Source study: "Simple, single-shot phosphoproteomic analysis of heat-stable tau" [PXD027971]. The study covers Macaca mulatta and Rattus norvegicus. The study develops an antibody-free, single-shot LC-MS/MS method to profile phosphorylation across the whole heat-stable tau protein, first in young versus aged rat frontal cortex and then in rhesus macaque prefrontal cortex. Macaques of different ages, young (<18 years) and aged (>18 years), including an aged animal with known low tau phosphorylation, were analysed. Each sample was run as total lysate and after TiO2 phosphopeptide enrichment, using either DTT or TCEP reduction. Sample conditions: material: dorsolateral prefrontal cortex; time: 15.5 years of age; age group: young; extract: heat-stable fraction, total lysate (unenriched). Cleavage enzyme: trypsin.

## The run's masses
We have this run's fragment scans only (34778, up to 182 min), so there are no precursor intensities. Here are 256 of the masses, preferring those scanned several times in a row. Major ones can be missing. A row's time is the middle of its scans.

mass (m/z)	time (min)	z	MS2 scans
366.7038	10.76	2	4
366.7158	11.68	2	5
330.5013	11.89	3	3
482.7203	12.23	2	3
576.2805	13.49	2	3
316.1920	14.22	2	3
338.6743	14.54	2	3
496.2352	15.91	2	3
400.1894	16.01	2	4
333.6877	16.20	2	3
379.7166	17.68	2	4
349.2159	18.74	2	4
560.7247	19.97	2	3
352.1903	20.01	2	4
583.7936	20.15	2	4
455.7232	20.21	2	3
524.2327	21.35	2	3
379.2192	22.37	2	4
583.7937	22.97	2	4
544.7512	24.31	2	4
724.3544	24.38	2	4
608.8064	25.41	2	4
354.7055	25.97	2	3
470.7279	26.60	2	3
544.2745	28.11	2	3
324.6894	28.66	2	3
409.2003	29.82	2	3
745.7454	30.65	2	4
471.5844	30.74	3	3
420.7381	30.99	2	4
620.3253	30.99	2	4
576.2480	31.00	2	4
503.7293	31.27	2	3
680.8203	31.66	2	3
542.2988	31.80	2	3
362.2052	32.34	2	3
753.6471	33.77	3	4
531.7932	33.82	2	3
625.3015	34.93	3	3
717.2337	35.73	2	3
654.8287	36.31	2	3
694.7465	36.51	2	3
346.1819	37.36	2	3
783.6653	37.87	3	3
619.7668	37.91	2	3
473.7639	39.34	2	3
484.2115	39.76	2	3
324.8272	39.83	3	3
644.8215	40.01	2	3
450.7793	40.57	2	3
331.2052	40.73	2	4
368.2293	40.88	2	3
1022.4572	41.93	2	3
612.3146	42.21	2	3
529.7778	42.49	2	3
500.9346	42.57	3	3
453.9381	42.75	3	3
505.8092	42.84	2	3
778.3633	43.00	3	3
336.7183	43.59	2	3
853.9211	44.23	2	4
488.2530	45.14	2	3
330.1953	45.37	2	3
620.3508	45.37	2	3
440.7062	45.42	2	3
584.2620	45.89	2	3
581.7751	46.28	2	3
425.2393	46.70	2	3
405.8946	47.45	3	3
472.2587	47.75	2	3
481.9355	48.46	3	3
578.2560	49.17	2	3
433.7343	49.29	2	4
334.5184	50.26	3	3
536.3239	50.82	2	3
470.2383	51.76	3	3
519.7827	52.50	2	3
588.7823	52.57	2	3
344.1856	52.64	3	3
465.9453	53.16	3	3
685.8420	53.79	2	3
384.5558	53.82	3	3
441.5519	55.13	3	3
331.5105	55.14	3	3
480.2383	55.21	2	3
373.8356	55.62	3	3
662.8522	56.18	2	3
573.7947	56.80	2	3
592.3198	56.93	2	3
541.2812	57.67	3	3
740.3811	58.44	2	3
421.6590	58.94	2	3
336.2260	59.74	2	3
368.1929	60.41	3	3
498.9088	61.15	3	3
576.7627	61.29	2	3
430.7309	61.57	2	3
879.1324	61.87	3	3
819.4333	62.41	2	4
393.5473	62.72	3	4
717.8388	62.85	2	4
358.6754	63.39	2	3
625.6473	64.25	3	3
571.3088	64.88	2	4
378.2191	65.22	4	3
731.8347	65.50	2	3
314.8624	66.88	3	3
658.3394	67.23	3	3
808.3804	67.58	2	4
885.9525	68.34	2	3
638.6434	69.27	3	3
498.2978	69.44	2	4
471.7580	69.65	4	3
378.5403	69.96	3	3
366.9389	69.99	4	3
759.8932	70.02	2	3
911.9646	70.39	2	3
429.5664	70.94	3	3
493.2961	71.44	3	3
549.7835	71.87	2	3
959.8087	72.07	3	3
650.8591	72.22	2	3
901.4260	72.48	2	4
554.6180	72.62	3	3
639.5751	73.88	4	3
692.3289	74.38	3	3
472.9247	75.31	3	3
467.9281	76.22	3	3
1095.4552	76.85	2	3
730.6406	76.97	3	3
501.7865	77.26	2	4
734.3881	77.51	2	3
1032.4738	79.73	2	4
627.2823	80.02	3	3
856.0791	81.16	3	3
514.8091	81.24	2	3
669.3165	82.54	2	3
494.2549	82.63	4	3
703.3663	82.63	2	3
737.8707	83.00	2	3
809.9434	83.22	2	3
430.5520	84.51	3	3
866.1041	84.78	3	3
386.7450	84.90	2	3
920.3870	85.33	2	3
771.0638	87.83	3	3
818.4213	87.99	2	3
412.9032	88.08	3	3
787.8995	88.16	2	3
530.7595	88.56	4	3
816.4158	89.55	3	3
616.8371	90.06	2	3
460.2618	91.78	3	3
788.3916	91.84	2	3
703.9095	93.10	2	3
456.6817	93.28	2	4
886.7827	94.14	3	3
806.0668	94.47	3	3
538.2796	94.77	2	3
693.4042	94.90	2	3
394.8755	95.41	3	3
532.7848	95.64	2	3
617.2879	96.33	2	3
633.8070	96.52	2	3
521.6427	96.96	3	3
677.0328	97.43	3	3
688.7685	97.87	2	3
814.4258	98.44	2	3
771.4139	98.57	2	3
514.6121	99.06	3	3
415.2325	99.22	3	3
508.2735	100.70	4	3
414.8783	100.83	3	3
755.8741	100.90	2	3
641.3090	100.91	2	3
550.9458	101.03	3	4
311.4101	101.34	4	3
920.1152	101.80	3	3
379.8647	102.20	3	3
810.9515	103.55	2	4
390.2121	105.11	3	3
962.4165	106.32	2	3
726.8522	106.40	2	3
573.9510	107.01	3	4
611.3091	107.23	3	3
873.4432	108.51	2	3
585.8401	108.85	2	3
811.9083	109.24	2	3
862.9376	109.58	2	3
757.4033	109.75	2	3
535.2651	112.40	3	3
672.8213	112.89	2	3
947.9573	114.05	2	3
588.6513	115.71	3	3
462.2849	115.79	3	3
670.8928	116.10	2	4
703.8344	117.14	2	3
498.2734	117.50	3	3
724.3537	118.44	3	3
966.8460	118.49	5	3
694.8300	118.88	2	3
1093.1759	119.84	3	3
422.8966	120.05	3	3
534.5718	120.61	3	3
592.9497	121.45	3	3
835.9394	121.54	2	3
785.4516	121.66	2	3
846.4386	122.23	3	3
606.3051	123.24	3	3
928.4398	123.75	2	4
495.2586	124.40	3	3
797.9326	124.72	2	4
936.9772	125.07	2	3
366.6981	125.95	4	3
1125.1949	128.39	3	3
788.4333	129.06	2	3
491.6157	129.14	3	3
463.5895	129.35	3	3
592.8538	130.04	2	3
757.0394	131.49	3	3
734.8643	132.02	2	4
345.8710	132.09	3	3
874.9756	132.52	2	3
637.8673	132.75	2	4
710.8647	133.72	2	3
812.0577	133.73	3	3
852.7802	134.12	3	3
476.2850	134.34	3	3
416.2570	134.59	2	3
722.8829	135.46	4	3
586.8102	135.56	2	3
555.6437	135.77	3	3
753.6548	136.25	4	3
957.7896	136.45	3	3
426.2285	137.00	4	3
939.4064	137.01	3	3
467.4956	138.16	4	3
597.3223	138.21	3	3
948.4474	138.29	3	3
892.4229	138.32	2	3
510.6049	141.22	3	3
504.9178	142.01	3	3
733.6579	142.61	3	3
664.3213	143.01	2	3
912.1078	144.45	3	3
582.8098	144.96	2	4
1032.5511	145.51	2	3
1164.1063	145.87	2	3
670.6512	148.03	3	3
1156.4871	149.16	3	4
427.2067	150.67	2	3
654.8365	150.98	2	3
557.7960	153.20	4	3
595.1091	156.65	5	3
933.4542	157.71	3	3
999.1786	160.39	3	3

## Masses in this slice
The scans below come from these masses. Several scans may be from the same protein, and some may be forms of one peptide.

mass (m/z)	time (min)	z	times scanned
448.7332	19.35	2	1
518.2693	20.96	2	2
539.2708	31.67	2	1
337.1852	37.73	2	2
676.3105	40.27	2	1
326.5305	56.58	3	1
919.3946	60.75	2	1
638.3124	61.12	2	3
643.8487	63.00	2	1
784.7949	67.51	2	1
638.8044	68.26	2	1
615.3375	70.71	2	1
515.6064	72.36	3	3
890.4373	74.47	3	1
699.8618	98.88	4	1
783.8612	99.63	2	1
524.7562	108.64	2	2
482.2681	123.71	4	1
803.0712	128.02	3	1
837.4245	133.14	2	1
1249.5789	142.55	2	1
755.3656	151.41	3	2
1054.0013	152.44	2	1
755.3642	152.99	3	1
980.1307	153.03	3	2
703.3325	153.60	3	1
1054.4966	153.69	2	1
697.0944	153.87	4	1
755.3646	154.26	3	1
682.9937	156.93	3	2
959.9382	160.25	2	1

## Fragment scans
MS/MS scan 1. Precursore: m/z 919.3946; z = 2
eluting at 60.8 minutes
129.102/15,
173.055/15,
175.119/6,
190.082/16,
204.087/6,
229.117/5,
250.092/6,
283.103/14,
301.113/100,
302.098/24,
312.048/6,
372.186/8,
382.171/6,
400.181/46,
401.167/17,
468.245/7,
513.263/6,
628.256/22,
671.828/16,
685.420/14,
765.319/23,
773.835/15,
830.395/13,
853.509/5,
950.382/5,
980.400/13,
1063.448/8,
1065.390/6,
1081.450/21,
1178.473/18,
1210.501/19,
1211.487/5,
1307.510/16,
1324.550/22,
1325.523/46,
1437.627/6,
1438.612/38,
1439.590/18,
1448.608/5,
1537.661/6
Annotation: no ion series assigned
Putative peptide: no reliable match

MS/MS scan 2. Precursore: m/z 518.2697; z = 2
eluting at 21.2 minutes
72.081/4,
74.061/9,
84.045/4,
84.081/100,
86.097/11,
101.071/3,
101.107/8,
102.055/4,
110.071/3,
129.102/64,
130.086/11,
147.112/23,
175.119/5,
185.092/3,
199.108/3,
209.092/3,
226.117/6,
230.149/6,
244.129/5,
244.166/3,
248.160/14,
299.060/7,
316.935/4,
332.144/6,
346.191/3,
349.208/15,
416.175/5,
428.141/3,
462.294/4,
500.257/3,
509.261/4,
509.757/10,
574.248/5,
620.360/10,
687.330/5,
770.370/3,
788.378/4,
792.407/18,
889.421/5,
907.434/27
Annotation: no ion series assigned
Putative peptide: no reliable match

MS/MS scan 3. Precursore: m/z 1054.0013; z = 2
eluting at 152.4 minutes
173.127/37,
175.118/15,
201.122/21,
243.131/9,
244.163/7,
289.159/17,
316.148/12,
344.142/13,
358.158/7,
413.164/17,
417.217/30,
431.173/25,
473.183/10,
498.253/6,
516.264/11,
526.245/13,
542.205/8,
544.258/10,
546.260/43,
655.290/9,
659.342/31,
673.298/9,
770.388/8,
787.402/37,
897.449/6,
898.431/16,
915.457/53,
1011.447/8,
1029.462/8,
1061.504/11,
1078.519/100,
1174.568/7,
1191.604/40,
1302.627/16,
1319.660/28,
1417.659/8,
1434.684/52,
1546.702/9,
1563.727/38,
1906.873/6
Annotation: 175.118: y1, 289.159: y2, 417.217: y3, 546.260: y4, 659.342: y5, 787.402: y6, 915.457: y7, 1078.519: y8, 1191.604: y9, 1319.660: y10, 1434.684: y11, 1563.727: y12, 1906.873: y15, 201.122: b2, 316.148: b3, 431.173: b4, 544.258: b5, 673.298: b6, 1029.462: b9, 897.449: y7-H2O, 898.431: y7-NH3, 1174.568: y9-NH3, 1302.627: y10-NH3, 1417.659: y11-NH3, 1546.702: y12-NH3, 413.164: b4-H2O, 526.245: b5-H2O, 655.290: b6-H2O, 1011.447: b9-H2O, 173.127: a2, 516.264: a5, 243.131: int(LE), 344.142: int(IDD), 358.158: int(DLE), 473.183: int(DDLE)
Putative peptide: SIDDLEDQLYQQLEQNR (99%)

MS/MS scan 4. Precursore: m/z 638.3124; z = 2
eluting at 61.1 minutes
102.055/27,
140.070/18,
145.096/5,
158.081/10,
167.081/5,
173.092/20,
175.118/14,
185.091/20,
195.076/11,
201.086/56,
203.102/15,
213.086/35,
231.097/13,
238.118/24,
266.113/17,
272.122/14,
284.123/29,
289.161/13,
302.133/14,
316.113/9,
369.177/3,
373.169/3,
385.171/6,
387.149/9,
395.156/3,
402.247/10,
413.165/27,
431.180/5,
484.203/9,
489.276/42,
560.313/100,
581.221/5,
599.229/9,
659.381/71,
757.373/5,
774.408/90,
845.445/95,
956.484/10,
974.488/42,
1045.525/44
Annotation: 175.118: y1, 289.161: y2, 402.247: y3, 489.276: y4, 560.313: y5, 659.381: y6, 774.408: y7, 845.445: y8, 974.488: y9, 1045.525: y10, 231.097: b2, 302.133: b3, 431.180: b4, 956.484: y9-H2O, 213.086: b2-H2O, 284.123: b3-H2O, 413.165: b4-H2O, 484.203: b5-H2O, 599.229: b6-H2O, 102.055: a1, 203.102: a2, 145.096: int(TA-CO), 173.092: int(TA), 201.086: int(AE), 272.122: int(AEA), 316.113: int(EAD), 373.169: int(TAEA), 387.149: int(AEAD)
Putative peptide: ETAEADVASLNR (99%)

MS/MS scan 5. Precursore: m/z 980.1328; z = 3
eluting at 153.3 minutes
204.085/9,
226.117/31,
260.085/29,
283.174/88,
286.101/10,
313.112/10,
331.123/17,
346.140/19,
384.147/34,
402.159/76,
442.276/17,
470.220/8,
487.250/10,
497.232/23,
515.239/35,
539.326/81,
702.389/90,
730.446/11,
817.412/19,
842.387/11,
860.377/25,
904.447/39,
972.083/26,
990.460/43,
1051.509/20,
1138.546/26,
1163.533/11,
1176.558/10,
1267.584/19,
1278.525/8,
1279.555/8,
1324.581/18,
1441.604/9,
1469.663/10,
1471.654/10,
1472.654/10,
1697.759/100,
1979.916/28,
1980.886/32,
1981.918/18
Annotation: 442.276: y4, 539.326: y5, 702.389: y6, 817.412: y7, 904.447: y8, 1051.509: y9, 1138.546: y10, 1267.584: y11, 1469.663: y13, 1697.759: y15, 1979.916: y18, 990.460: y18++, 260.085: b3, 331.123: b4, 402.159: b5, 515.239: b6, 860.377: b9, 313.112: b4-H2O, 384.147: b5-H2O, 497.232: b6-H2O, 487.250: a6, 283.174: int(PGK), 346.140: int(VDM)
Putative peptide: SGDAAIVDMVPGKPMCVESFSDYPPLGR (99%)

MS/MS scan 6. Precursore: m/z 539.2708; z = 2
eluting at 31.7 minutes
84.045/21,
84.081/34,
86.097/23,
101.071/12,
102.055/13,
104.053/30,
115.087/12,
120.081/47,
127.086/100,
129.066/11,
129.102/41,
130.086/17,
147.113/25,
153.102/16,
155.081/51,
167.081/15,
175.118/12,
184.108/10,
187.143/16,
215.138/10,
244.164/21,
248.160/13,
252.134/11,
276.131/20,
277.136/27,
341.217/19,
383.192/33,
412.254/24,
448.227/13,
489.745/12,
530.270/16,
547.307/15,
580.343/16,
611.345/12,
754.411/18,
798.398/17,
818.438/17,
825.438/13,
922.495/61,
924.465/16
Annotation: 147.113: y1, 248.160: y2, 818.438: y7, 129.102: y1-H2O, 130.086: y1-NH3, 101.071: a1, 530.270: parent-H2O++, 84.045: Imm-Q-NH3, 84.081: Imm-K-NH3, 86.097: Imm-L/I, 104.053: Imm-M
Putative peptide: QMSQQNLTK (80%)
Apparently also in the isolation window: GPPASSPAPAPK/2 at m/z 538.79, with 155.081: b2, 244.164: y2, 252.134: b3, 412.254: y4, 580.343: y6, 754.411: y8, 922.495: y10

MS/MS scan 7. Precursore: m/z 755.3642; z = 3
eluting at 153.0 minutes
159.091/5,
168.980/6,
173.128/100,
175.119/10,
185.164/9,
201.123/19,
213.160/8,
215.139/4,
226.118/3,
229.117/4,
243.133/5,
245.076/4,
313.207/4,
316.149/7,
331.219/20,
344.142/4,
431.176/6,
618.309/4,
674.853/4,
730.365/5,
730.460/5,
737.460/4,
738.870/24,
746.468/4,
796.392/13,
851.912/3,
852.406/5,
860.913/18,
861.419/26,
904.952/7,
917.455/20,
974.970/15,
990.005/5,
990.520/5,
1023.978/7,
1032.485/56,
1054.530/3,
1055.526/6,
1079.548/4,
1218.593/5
Relative to scan 3, this peptide measures about 157.08 Da heavier. Shared peaks include that scan's b2, b3, b4 and y1.
Annotation: 175.119: y1, 331.219: y2, 618.309: y9++, 674.853: y10++, 796.392: y12++, 860.913: y13++, 917.455: y14++, 974.970: y15++, 1032.485: y16++, 201.123: b2, 316.149: b3, 431.176: b4, 313.207: y2-H2O, 1054.530: y8-H2O, 1055.526: y8-NH3, 1218.593: y9-NH3, 730.365: y11-NH3++, 851.912: y13-H2O++, 852.406: y13-NH3++, 1023.978: y16-NH3++, 173.128: a2, 215.139: int(LE-CO), 229.117: int(ID), 243.133: int(LE), 245.076: int(ED), 344.142: int(IDD), 861.419: y13++ isotope
Putative peptide: SIDDLEDQLYQQLEQN(deam)RR (85%) or SIDDLEDQLYQQLEQ(deam)NRR (5%)
The site of the modification is ambiguous.

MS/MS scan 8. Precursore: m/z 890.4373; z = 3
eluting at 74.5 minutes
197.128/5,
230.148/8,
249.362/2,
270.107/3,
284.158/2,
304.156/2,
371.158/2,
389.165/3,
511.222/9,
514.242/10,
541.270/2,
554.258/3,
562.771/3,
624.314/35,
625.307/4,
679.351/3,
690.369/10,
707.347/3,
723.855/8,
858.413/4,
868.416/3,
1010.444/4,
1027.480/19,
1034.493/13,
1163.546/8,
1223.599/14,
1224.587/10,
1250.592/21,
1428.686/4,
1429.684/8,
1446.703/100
Annotation: 304.156: y2, 690.369: y6, 1034.493: y9, 1163.546: y10, 1250.592: y11, 1446.703: y13, 723.855: y13++, 389.165: b4, 1027.480: b10, 514.242: b10++, 562.771: b11++, 1223.599: b12, 1428.686: y13-H2O, 1429.684: y13-NH3, 270.107: b3-H2O, 371.158: b4-H2O, 1010.444: b10-NH3, 554.258: b11-NH3++, 197.128: int(PV), 230.148: int(TK), 284.158: int(PVS), 511.222: int(PGQNN)
Putative peptide: GTETKPGQNNPVPVSETNESSIVER (90%)

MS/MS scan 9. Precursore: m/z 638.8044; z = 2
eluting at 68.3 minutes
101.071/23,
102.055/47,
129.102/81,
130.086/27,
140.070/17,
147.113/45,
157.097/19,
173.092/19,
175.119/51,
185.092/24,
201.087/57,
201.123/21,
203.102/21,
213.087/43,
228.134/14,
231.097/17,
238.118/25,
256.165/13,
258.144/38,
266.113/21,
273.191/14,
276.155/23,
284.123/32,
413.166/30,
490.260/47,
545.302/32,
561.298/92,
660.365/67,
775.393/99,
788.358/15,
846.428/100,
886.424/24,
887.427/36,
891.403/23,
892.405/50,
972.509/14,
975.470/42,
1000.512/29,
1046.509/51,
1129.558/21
Relative to scan 4, the neutral mass is about 0.98 Da heavier. Recurring here: that scan's b2 and y1. Moved by the same mass: scan 4's y4 to 490.260, y5 to 561.298, y6 to 660.365, y7 to 775.393, y8 to 846.428.
Annotation: 175.119: y1, 490.260: y4, 561.298: y5, 660.365: y6, 775.393: y7, 846.428: y8, 975.470: y9, 1046.509: y10, 231.097: b2, 213.087: b2-H2O, 284.123: b3-H2O, 413.166: b4-H2O, 102.055: a1, 203.102: a2, 173.092: int(TA), 201.087: int(AE), 201.123: int(SL), 258.144: int(VAS)
Putative peptide: ETAEADVASLN(deam)R (95%)

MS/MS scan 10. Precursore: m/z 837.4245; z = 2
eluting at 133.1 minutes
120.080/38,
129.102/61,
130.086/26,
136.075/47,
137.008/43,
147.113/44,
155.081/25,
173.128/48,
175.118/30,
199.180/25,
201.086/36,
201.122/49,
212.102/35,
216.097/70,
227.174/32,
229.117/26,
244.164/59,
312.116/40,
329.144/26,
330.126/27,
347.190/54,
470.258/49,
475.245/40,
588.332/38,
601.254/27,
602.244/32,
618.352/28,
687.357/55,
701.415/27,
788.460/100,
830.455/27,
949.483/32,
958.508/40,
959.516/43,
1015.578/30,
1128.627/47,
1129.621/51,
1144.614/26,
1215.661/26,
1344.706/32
Annotation: no ion series assigned
Putative peptide: no peptide assigned

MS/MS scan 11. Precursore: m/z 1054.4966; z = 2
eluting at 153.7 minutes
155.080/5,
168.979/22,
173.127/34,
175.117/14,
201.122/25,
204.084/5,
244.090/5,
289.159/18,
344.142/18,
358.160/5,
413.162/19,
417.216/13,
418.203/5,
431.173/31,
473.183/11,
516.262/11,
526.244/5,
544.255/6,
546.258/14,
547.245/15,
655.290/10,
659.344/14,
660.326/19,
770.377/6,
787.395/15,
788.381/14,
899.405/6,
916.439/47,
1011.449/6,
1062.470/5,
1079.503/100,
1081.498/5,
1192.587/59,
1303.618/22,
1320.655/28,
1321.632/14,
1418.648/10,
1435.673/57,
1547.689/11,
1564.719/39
Relative to scan 3, this peptide measures about 0.99 Da heavier. Shared peaks include that scan's b2, b4, b5, y1, y2, y3, y4 and y5. Shifted by that mass: scan 3's y6 to 788.381, y7 to 916.439, y8 to 1079.503, y9 to 1192.587, y10 to 1320.655.
Annotation: 175.117: y1, 289.159: y2, 417.216: y3, 546.258: y4, 659.344: y5, 788.381: y6, 916.439: y7, 1079.503: y8, 1192.587: y9, 1320.655: y10, 1435.673: y11, 1564.719: y12, 201.122: b2, 431.173: b4, 544.255: b5, 770.377: y6-H2O, 899.405: y7-NH3, 1062.470: y8-NH3, 1303.618: y10-NH3, 1418.648: y11-NH3, 1547.689: y12-NH3, 413.162: b4-H2O, 526.244: b5-H2O, 655.290: b6-H2O, 1011.449: b9-H2O, 173.127: a2, 516.262: a5, 244.090: int(DQ), 344.142: int(IDD), 358.160: int(DLE), 473.183: int(DDLE)
Putative peptide: SIDDLEDQLYQQ(deam)LEQNR (55%) or SIDDLEDQLYQ(deam)QLEQNR (20%) or SIDDLEDQLYQQLEQ(deam)NR (20%)
The site of the modification is ambiguous.

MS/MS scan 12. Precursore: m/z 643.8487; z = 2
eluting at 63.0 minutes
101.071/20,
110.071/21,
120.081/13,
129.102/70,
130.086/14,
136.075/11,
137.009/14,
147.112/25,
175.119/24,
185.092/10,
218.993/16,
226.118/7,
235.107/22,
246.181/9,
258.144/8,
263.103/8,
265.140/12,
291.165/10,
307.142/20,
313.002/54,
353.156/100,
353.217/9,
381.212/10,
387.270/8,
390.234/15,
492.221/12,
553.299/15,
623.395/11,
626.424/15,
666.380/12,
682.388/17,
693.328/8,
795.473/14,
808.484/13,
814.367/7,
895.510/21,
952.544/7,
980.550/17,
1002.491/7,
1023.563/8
Annotation: 147.112: y1, 307.142: y2, 492.221: y4, 682.388: b6, 795.473: b7, 980.550: b9, 129.102: y1-H2O, 130.086: y1-NH3, 101.071: Imm-Q
Putative peptide: RPSEIVIGQC(cam)K (90%)

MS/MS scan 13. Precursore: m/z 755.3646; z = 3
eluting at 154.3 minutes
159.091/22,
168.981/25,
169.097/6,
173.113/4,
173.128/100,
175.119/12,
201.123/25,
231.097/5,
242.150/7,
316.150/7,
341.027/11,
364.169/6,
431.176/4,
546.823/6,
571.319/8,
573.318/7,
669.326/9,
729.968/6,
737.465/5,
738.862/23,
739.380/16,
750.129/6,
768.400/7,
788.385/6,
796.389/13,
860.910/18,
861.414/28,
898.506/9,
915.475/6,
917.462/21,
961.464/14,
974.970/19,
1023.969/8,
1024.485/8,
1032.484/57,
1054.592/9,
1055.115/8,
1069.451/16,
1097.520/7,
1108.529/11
Annotation: 175.119: y1, 573.318: y4, 796.389: y12++, 860.910: y13++, 917.462: y14++, 974.970: y15++, 1032.484: y16++, 201.123: b2, 316.150: b3, 431.176: b4, 1023.969: y16-NH3++, 173.128: a2, 242.150: int(QL), 861.414: y13++ isotope
Putative peptide: SIDDLEDQLYQ(deam)QLEQNRR (30%) or SIDDLEDQLYQQ(deam)LEQNRR (30%) or SIDDLEDQ(deam)LYQQLEQNRR (20%)
The site of the modification is ambiguous.

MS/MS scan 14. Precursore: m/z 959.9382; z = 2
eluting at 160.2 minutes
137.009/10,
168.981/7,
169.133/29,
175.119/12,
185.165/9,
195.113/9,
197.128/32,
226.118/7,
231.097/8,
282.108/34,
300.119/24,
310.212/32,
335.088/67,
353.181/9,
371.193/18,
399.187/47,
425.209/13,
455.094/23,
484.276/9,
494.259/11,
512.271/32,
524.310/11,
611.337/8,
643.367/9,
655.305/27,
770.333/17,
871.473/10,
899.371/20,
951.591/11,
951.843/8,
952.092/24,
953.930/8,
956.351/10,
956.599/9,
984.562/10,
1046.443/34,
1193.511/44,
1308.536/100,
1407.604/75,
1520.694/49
Annotation: 175.119: y1, 655.305: y5, 770.333: y6, 899.371: y7, 1046.443: y8, 1193.511: y9, 1308.536: y10, 1407.604: y11, 1520.694: y12, 300.119: b3, 399.187: b4, 512.271: b5, 611.337: b6, 282.108: b3-H2O, 494.259: b5-H2O, 371.193: a4, 484.276: a5, 169.133: int(PV-CO), 197.128: int(PV), 231.097: int(TE), 310.212: int(PVL), 524.310: int(PVLVD)
Putative peptide: DSPVLVDFFEDTESYR (99%)

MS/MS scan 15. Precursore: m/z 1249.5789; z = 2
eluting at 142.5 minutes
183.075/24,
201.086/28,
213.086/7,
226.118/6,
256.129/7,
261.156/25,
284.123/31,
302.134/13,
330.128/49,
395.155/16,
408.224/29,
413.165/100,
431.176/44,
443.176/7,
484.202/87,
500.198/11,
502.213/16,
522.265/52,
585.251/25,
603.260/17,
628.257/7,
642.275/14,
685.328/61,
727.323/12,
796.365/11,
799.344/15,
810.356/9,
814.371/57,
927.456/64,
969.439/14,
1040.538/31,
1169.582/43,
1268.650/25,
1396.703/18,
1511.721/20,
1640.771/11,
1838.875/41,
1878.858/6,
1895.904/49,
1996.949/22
Annotation: 261.156: y2, 408.224: y3, 522.265: y4, 685.328: y5, 814.371: y6, 927.456: y7, 1040.538: y8, 1169.582: y9, 1268.650: y10, 1396.703: y11, 1511.721: y12, 1640.771: y13, 1838.875: y15, 1895.904: y16, 1996.949: y17, 201.086: b2, 330.128: b3, 431.176: b4, 502.213: b5, 603.260: b6, 796.365: y6-H2O, 1878.858: y16-NH3, 183.075: b2-H2O, 413.165: b4-H2O, 484.202: b5-H2O, 585.251: b6-H2O, 642.275: b7-H2O, 302.134: a3, 256.129: int(TGP), 443.176: int(PTED)
Putative peptide: (ac)-SAETATGPTEDQVEILEYNFNK (99%)

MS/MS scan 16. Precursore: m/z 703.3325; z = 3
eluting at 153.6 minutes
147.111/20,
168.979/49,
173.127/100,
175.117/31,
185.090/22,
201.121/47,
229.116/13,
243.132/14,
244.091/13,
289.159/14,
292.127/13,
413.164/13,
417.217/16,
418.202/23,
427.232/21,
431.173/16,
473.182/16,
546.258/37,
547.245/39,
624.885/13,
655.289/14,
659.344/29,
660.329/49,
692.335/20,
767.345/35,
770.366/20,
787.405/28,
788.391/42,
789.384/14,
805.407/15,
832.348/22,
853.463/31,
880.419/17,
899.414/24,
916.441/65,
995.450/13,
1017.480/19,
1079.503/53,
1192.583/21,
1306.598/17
Annotation: 175.117: y1, 289.159: y2, 417.217: y3, 546.258: y4, 659.344: y5, 916.441: y7, 1079.503: y8, 1192.583: y9, 201.121: b2, 431.173: b4, 770.366: y6-H2O, 899.414: y7-NH3, 413.164: b4-H2O, 655.289: b6-H2O, 173.127: a2, 229.116: int(ID), 243.132: int(LE), 244.091: int(DQ), 292.127: int(YQ), 473.182: int(DDLE)
Putative peptide: SIDDLEDQLYQQ(deam)LEQNR (40%) or SIDDLEDQLYQQLEQ(deam)NR (35%) or SIDDLEDQLYQ(deam)QLEQNR (15%)
The site of the modification is ambiguous.

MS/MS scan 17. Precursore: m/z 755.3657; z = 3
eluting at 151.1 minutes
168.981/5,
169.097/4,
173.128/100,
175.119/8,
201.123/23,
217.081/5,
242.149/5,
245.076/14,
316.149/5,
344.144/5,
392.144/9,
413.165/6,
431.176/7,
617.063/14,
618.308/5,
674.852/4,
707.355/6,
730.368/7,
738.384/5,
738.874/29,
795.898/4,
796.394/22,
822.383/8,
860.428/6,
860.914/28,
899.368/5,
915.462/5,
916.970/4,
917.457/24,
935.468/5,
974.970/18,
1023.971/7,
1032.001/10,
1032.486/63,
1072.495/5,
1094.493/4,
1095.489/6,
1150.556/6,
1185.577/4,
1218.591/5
Annotation: 175.119: y1, 618.308: y9++, 674.852: y10++, 738.874: y11++, 796.394: y12++, 860.914: y13++, 917.457: y14++, 974.970: y15++, 1032.486: y16++, 201.123: b2, 316.149: b3, 431.176: b4, 1218.591: y9-NH3, 730.368: y11-NH3++, 1023.971: y16-NH3++, 413.165: b4-H2O, 899.368: b8-NH3, 173.128: a2, 217.081: int(ED-CO), 242.149: int(QL), 245.076: int(ED), 344.144: int(IDD)
Putative peptide: SIDDLEDQLYQQ(deam)LEQNRR (30%) or SIDDLEDQLYQQLEQ(deam)NRR (25%) or SIDDLEDQLYQ(deam)QLEQNRR (25%) or SIDDLEDQLYQQLEQN(deam)RR (15%)
The site of the modification is ambiguous.

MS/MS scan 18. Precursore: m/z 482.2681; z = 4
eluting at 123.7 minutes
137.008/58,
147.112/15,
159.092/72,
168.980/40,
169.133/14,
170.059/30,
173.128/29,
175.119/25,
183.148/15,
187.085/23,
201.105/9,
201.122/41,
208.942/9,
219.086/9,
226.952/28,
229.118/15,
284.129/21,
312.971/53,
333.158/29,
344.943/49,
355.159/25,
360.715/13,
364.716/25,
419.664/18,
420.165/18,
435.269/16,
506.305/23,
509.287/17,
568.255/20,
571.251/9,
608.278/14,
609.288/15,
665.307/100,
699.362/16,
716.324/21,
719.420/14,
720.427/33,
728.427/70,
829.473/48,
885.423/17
Annotation: 147.112: y1, 728.427: y6, 364.716: y6++, 829.473: y7, 699.362: b6, 885.423: b8, 355.159: int(PEQ), 571.251: int(PVGMAD), 159.092: Imm-W
Putative peptide: WKPVGMADLVTPEQVKK (90%)

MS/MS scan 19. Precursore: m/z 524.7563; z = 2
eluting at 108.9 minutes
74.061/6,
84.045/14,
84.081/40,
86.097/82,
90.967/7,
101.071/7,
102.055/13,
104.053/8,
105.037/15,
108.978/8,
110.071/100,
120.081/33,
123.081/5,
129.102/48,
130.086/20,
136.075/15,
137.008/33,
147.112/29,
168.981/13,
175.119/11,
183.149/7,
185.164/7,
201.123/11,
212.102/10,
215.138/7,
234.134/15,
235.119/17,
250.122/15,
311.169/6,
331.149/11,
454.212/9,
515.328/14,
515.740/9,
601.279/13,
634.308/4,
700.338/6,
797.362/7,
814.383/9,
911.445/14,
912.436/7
Annotation: 147.112: y1, 250.122: y2, 454.212: y4, 601.279: y5, 814.383: y7, 911.445: y8, 235.119: b2, 129.102: y1-H2O, 130.086: y1-NH3, 797.362: y7-NH3, 331.149: b3-H2O, 634.308: b6-H2O, 212.102: int(PN), 311.169: int(PNV), 84.081: Imm-K-NH3, 110.071: Imm-H, 120.081: Imm-F
Putative peptide: HPNVFGFCK (99%)

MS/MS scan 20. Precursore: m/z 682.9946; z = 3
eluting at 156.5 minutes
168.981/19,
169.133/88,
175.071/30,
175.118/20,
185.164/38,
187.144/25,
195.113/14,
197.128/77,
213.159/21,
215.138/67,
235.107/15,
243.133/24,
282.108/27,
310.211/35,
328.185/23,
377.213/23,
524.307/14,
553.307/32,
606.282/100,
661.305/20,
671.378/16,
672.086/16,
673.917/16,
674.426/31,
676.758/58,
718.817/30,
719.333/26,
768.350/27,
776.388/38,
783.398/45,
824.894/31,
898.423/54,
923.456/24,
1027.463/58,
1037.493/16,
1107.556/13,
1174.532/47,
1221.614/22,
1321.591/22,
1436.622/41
Compared with scan 14, this peptide measures about 128.10 Da heavier. Moved by the same mass: that scan's y5 to 783.398 (y6 here), y6 to 898.423 (y7 here), y7 to 1027.463 (y8 here), y8 to 1174.532 (y9 here), y9 to 1321.591 (y10 here).
Annotation: 553.307: y4, 783.398: y6, 898.423: y7, 1027.463: y8, 1174.532: y9, 1321.591: y10, 661.305: y10++, 1436.622: y11, 718.817: y11++, 768.350: y12++, 824.894: y13++, 282.108: b3-H2O, 175.071: a2, 310.211: int(PVL), 328.185: int(LVD), 524.307: int(PVLVD), 671.378: int(PVLVDF)
Putative peptide: DSPVLVDFFEDTESYRK (99%)
Apparently also in the isolation window: ELFSPLHALNFGIGGDTTR/3 at m/z 682.35, with 175.118: y1, 243.133: b2, 377.213: y3, 606.282: y6, 776.388: y8, 923.456: y9, 1037.493: y10, 1221.614: y12

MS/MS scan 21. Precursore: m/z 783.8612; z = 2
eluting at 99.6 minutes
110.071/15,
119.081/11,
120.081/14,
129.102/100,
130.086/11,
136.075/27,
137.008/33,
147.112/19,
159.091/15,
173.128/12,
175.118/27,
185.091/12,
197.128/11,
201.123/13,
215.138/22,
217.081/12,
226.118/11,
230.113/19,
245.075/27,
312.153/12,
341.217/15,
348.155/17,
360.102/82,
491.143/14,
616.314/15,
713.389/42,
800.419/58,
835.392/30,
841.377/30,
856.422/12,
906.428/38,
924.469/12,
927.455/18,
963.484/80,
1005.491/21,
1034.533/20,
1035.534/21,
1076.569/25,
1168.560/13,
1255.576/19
Annotation: 175.118: y1, 713.389: y6, 800.419: y7, 963.484: y8, 1076.569: y9, 245.075: b2, 360.102: b3, 491.143: b4, 217.081: a2, 348.155: int(YSP), 136.075: Imm-Y
Putative peptide: DEDMLYSPELAQR (99%)
Apparently also in the isolation window: ITPSYVAFTPEGER/2 at m/z 783.89, with 215.138: b2, 835.392: y7, 906.428: y8, 1005.491: y9, 1168.560: y10

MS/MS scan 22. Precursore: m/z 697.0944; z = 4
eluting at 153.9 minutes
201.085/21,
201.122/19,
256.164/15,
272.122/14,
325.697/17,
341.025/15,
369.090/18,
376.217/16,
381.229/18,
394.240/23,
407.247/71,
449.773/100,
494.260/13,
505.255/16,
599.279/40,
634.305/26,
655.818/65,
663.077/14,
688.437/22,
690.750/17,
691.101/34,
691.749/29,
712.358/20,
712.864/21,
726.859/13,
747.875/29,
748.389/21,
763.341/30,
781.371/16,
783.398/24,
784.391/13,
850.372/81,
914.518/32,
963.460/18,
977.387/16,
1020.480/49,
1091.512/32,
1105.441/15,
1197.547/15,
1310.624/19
Annotation: 376.217: y3, 505.255: y4, 634.305: y5, 763.341: y6, 850.372: y7, 963.460: y8, 1020.480: y9, 1091.512: y10, 1197.547: b11, 599.279: b11++, 1310.624: b12, 655.818: b12++, 712.358: b13++, 747.875: b14++, 783.398: b15++, 201.085: int(AE), 201.122: int(LS), 256.164: int(IAA), 272.122: int(AAE), 712.864: b13++ isotope
Putative peptide: VDKHPDSTTLCLIAAEAGLSEEETQK (99%)

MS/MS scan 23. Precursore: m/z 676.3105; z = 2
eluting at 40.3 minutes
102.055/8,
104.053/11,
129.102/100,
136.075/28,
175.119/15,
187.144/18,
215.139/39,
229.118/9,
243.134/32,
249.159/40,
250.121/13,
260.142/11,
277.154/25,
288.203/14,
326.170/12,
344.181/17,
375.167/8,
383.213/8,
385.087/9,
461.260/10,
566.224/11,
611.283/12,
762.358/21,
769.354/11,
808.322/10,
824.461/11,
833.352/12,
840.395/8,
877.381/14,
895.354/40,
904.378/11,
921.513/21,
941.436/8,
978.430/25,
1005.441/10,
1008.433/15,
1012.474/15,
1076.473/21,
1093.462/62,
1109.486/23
Annotation: 250.121: y2, 566.224: y5, 808.322: y7, 895.354: y8, 1008.433: y9, 1109.486: y10, 243.134: b2, 344.181: b3, 129.102: y1-H2O, 326.170: b3-H2O, 215.139: a2, 102.055: Imm-E
Putative peptide: LETLSNQNSDCK (99%)

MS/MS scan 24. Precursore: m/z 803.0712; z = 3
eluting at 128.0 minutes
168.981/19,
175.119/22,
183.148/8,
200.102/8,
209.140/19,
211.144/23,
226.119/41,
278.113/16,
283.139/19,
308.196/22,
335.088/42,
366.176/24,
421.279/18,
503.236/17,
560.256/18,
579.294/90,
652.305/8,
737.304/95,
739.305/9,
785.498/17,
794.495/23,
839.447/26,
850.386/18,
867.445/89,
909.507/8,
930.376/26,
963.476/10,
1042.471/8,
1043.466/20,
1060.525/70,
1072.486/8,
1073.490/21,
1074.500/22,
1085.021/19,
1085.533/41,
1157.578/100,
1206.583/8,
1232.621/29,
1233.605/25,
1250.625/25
Annotation: 175.119: y1, 737.304: y6, 850.386: y7, 963.476: y8, 1060.525: y9, 1157.578: y10, 579.294: y10++, 366.176: b3, 503.236: b4, 560.256: b5, 867.445: b8, 1250.625: b12, 1232.621: b12-H2O, 1233.605: b12-NH3, 839.447: a8, 183.148: int(PL-CO), 211.144: int(PL), 226.119: int(PQ), 283.139: int(PQG), 308.196: int(PPL), 421.279: int(PPLL)
Putative peptide: DHLHGPPLPQGTPPLLPMSC(cam)SR (90%)

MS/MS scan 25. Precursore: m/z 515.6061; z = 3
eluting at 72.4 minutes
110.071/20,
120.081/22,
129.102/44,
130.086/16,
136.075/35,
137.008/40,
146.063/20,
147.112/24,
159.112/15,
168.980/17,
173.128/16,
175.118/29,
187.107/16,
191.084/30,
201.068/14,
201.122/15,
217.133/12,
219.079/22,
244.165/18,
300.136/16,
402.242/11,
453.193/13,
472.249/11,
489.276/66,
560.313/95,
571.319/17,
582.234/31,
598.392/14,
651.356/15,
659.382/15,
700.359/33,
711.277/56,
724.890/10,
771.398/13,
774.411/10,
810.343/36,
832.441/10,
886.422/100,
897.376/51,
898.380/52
Compared with scan 4, this peptide measures about 269.19 Da heavier. Shared peaks include that scan's y1, y3, y4, y5, y6 and y7. Shifted by that mass: that scan's b3 to 571.319 (b5 here), b4 to 700.359 (b6 here).
Annotation: 175.118: y1, 402.242: y3, 489.276: y4, 560.313: y5, 659.382: y6, 774.411: y7, 571.319: b5, 700.359: b6, 771.398: b7, 886.422: b8, 472.249: y4-NH3
Putative peptide: LRETAEADVASLNR (99%)

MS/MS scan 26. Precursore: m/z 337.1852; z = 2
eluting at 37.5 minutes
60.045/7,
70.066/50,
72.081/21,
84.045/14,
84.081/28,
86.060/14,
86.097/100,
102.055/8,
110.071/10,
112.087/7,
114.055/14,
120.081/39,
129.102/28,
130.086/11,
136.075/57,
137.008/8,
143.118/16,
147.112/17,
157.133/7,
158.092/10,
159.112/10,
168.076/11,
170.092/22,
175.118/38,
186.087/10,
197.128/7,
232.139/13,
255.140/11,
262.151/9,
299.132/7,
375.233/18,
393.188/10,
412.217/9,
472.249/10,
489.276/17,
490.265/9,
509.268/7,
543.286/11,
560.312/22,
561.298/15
Annotation: 175.118: y1, 262.151: y2, 375.233: y3, 489.276: y5, 560.312: y6, 114.055: b1, 299.132: b4, 412.217: b5, 158.092: y1-NH3, 472.249: y5-NH3, 543.286: y6-NH3, 86.060: a1, 186.087: int(AGG), 60.045: Imm-S, 86.097: Imm-L/I, 112.087: Imm-R-NH3
Putative peptide: (ac)-AAGGLSR (99%)

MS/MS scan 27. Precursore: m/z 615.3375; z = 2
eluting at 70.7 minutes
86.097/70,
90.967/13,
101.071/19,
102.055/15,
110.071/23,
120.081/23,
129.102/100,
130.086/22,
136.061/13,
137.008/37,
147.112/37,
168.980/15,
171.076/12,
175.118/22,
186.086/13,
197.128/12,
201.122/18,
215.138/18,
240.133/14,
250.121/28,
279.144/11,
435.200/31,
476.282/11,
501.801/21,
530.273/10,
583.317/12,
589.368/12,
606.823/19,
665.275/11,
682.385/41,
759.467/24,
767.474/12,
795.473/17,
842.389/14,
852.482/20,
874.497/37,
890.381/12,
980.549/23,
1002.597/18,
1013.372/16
Against scan 12, this peptide measures about 57.02 Da lighter. Shared peaks include scan 12's b6, b7, b9 and y1. Shifted by that mass: scan 12's y2 to 250.121, y4 to 435.200.
Annotation: 147.112: y1, 250.121: y2, 435.200: y4, 583.317: b5, 682.385: b6, 795.473: b7, 852.482: b8, 980.549: b9, 129.102: y1-H2O, 130.086: y1-NH3, 767.474: a7, 606.823: parent-NH3++, 86.097: Imm-L/I, 101.071: Imm-Q, 102.055: Imm-E
Putative peptide: RPSEIVIGQCK (99%)

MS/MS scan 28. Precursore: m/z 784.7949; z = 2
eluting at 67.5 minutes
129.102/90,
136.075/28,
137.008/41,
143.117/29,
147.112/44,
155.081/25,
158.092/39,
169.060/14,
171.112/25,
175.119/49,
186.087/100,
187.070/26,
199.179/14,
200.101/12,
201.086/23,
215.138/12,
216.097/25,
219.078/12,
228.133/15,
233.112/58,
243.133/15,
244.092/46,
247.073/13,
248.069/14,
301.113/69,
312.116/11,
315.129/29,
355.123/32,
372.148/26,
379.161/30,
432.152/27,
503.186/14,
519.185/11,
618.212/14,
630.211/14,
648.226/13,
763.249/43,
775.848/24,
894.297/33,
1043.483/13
Annotation: 233.112: y2, 186.087: b2, 301.113: b3, 432.152: b4, 519.185: b5, 648.226: b6, 763.249: b7, 894.297: b8, 169.060: b2-NH3, 630.211: b6-H2O, 158.092: a2, 315.129: int(QDA), 372.148: int(QQD), 503.186: int(DMQQ)
Putative peptide: NADMSEDMQQDAVD (99%)

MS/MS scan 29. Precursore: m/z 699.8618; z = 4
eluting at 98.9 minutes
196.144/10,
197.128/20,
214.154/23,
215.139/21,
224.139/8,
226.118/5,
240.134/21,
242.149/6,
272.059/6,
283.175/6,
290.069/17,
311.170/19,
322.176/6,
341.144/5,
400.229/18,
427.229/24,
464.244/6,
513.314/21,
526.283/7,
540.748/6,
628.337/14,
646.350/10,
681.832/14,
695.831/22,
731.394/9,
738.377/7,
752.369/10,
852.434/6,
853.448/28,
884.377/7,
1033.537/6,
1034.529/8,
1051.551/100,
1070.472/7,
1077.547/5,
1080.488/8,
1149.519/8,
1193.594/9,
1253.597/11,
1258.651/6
Annotation: no ion series assigned
Putative peptide: unassigned
Seems to contain ions of: QLPAAAPDKTEVTGDHIPTPQDLPQR/4 at m/z 699.61, with 242.149: b2, 400.229: y3, 513.314: y4, 628.337: y5, 853.448: y7, 1051.551: y9

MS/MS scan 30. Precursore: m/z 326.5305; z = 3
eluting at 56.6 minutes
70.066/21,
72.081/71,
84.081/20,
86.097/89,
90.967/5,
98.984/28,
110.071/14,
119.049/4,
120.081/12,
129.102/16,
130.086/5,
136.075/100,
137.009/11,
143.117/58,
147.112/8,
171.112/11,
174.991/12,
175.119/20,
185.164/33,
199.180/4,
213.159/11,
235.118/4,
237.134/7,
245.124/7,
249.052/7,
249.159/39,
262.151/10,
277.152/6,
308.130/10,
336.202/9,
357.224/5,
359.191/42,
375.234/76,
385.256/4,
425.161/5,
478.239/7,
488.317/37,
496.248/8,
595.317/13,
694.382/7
Annotation: 147.112: y1, 359.191: y3, 496.248: y4, 595.317: y5, 694.382: y6, 171.112: b2, 129.102: y1-H2O, 130.086: y1-NH3, 478.239: y4-H2O, 143.117: a2, 185.164: int(VL-CO), 213.159: int(VL), 235.118: int(HP), 237.134: int(VH), 336.202: int(VVH), 70.066: Imm-P, 72.081: Imm-V, 84.081: Imm-K-NH3, 86.097: Imm-L/I, 110.071: Imm-H
Putative peptide: AVLVVHPDK (99%)

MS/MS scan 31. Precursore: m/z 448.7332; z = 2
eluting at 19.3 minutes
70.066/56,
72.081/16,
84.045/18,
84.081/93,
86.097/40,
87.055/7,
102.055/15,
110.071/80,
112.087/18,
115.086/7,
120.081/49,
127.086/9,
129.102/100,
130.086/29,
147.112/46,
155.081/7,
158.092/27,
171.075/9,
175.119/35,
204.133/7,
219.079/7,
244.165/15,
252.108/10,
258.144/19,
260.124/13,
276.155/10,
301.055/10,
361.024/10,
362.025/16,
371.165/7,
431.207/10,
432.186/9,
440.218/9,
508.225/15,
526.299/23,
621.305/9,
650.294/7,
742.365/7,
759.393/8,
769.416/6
Annotation: 147.112: y1, 276.155: y2, 759.393: y6, 252.108: b2, 508.225: b4, 621.305: b5, 129.102: y1-H2O, 130.086: y1-NH3, 258.144: y2-H2O, 742.365: y6-NH3, 440.218: parent-NH3++, 371.165: int(NQQ), 84.045: Imm-E-H2O, 84.081: Imm-K-NH3, 86.097: Imm-L/I, 87.055: Imm-N, 102.055: Imm-E, 110.071: Imm-H
Putative peptide: HNQQLEK (99%)

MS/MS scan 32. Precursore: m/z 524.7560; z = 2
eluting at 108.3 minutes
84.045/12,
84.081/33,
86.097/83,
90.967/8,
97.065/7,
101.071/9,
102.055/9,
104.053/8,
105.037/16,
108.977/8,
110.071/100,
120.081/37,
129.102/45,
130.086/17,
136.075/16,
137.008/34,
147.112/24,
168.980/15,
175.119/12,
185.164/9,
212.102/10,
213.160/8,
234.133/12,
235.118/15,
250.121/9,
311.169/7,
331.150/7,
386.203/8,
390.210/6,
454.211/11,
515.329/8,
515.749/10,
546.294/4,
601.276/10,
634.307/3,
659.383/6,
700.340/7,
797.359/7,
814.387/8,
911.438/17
The same precursor as scan 19. Shared peaks include that scan's b2, y1, y2, y4, y5, y7 and y8.
Annotation: 147.112: y1, 250.121: y2, 454.211: y4, 601.276: y5, 700.340: y6, 814.387: y7, 911.438: y8, 235.118: b2, 129.102: y1-H2O, 130.086: y1-NH3, 797.359: y7-NH3, 331.150: b3-H2O, 634.307: b6-H2O, 515.749: parent-H2O++, 212.102: int(PN), 311.169: int(PNV), 84.081: Imm-K-NH3, 110.071: Imm-H, 120.081: Imm-F
Putative peptide: HPNVFGFCK (99%)

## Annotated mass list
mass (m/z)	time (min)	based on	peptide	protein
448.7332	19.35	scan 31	HNQQLEK	Erc2
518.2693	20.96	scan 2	no label	-
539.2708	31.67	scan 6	QMSQQNLTK (uncertain)	Adenomatous polyposis coli protein (G7MVJ3), if the peptide is right
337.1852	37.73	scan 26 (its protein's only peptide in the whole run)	(ac)-AAGGLSR	SIRT7 (rests on one peptide)
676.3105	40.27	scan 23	LETLSNQNSDCK	Erc2
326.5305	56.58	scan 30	AVLVVHPDK	DNAJC6
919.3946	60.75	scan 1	no label	-
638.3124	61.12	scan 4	ETAEADVASLNR	TPM1
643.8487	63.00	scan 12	RPSEIVIGQC(cam)K	Histidine-rich glycoprotein (G7MJ28)
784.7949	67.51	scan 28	NADMSEDMQQDAVD	Dynll2
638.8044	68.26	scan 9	ETAEADVASLN(deam)R	TPM1
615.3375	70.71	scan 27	RPSEIVIGQCK	Histidine-rich glycoprotein (G7MJ28)
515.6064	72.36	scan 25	LRETAEADVASLNR	TPM1
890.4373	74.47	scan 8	GTETKPGQNNPVPVSETNESSIVER	Adenomatous polyposis coli protein (G7MVJ3)
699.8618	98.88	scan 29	no label	-
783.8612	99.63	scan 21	DEDMLYSPELAQR	WBP11
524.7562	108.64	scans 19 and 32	HPNVFGFCK	Histidine-rich glycoprotein (G7MJ28)
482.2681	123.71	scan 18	WKPVGMADLVTPEQVKK	DNAJC6
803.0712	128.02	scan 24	DHLHGPPLPQGTPPLLPMSC(cam)SR	Histidine-rich glycoprotein (G7MJ28)
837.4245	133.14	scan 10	no label	-
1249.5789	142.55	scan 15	(ac)-SAETATGPTEDQVEILEYNFNK	HOPX
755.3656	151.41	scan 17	SIDDLEDQLYQQ(deam)LEQNRR (site uncertain)	TPM1
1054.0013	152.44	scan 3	SIDDLEDQLYQQLEQNR	TPM1
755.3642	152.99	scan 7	SIDDLEDQLYQQLEQN(deam)RR (site uncertain)	TPM1
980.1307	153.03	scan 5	SGDAAIVDMVPGKPMCVESFSDYPPLGR	Eef1a1
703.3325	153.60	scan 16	SIDDLEDQLYQQ(deam)LEQNR (site uncertain)	TPM1
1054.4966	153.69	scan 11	SIDDLEDQLYQQ(deam)LEQNR (site uncertain)	TPM1
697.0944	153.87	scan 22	VDKHPDSTTLCLIAAEAGLSEEETQK	HOPX
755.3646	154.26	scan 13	SIDDLEDQLYQ(deam)QLEQNRR (only a guess)	TPM1, if the peptide is right
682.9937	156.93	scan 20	DSPVLVDFFEDTESYRK	Histidine-rich glycoprotein (G7MJ28)
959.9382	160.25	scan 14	DSPVLVDFFEDTESYR	Histidine-rich glycoprotein (G7MJ28)

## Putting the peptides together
- Scans 3, 7, 11, 16 and 17: 2 peptides of Tropomyosin 1 (TPM1, F7GV63). These scans cover residues 252-269 of its 281 residues. Scan 13 may belong here too.
- Scans 4, 9 and 25: 2 peptides of Tropomyosin alpha-1 chain isoform 6 (TPM1, H9F3B5). These scans cover residues 59-72 of its 266 residues.
- Scans 12, 14, 19, 20, 24, 27 and 32: 5 peptides of Histidine-rich glycoprotein (EGK_11809, G7MJ28). These scans cover residues 96-106, 140-156, 211-219 and 306-327 of its 520 residues.
- Scans 15 and 22: 2 peptides of Homeodomain-only protein (HOPX, F7EU22). These scans cover residues 2-49 of its 73 residues.
- Scans 18 and 30: 2 peptides of Auxilin (DNAJC6, A0A5F7ZAU4). These scans cover residues 908-924 and 929-937 of its 970 residues.
- Scans 23 and 31: 2 peptides of ERC protein 2 (Erc2, Q8K3M6, Rattus norvegicus). These scans cover residues 457-468 and 770-776 of its 957 residues.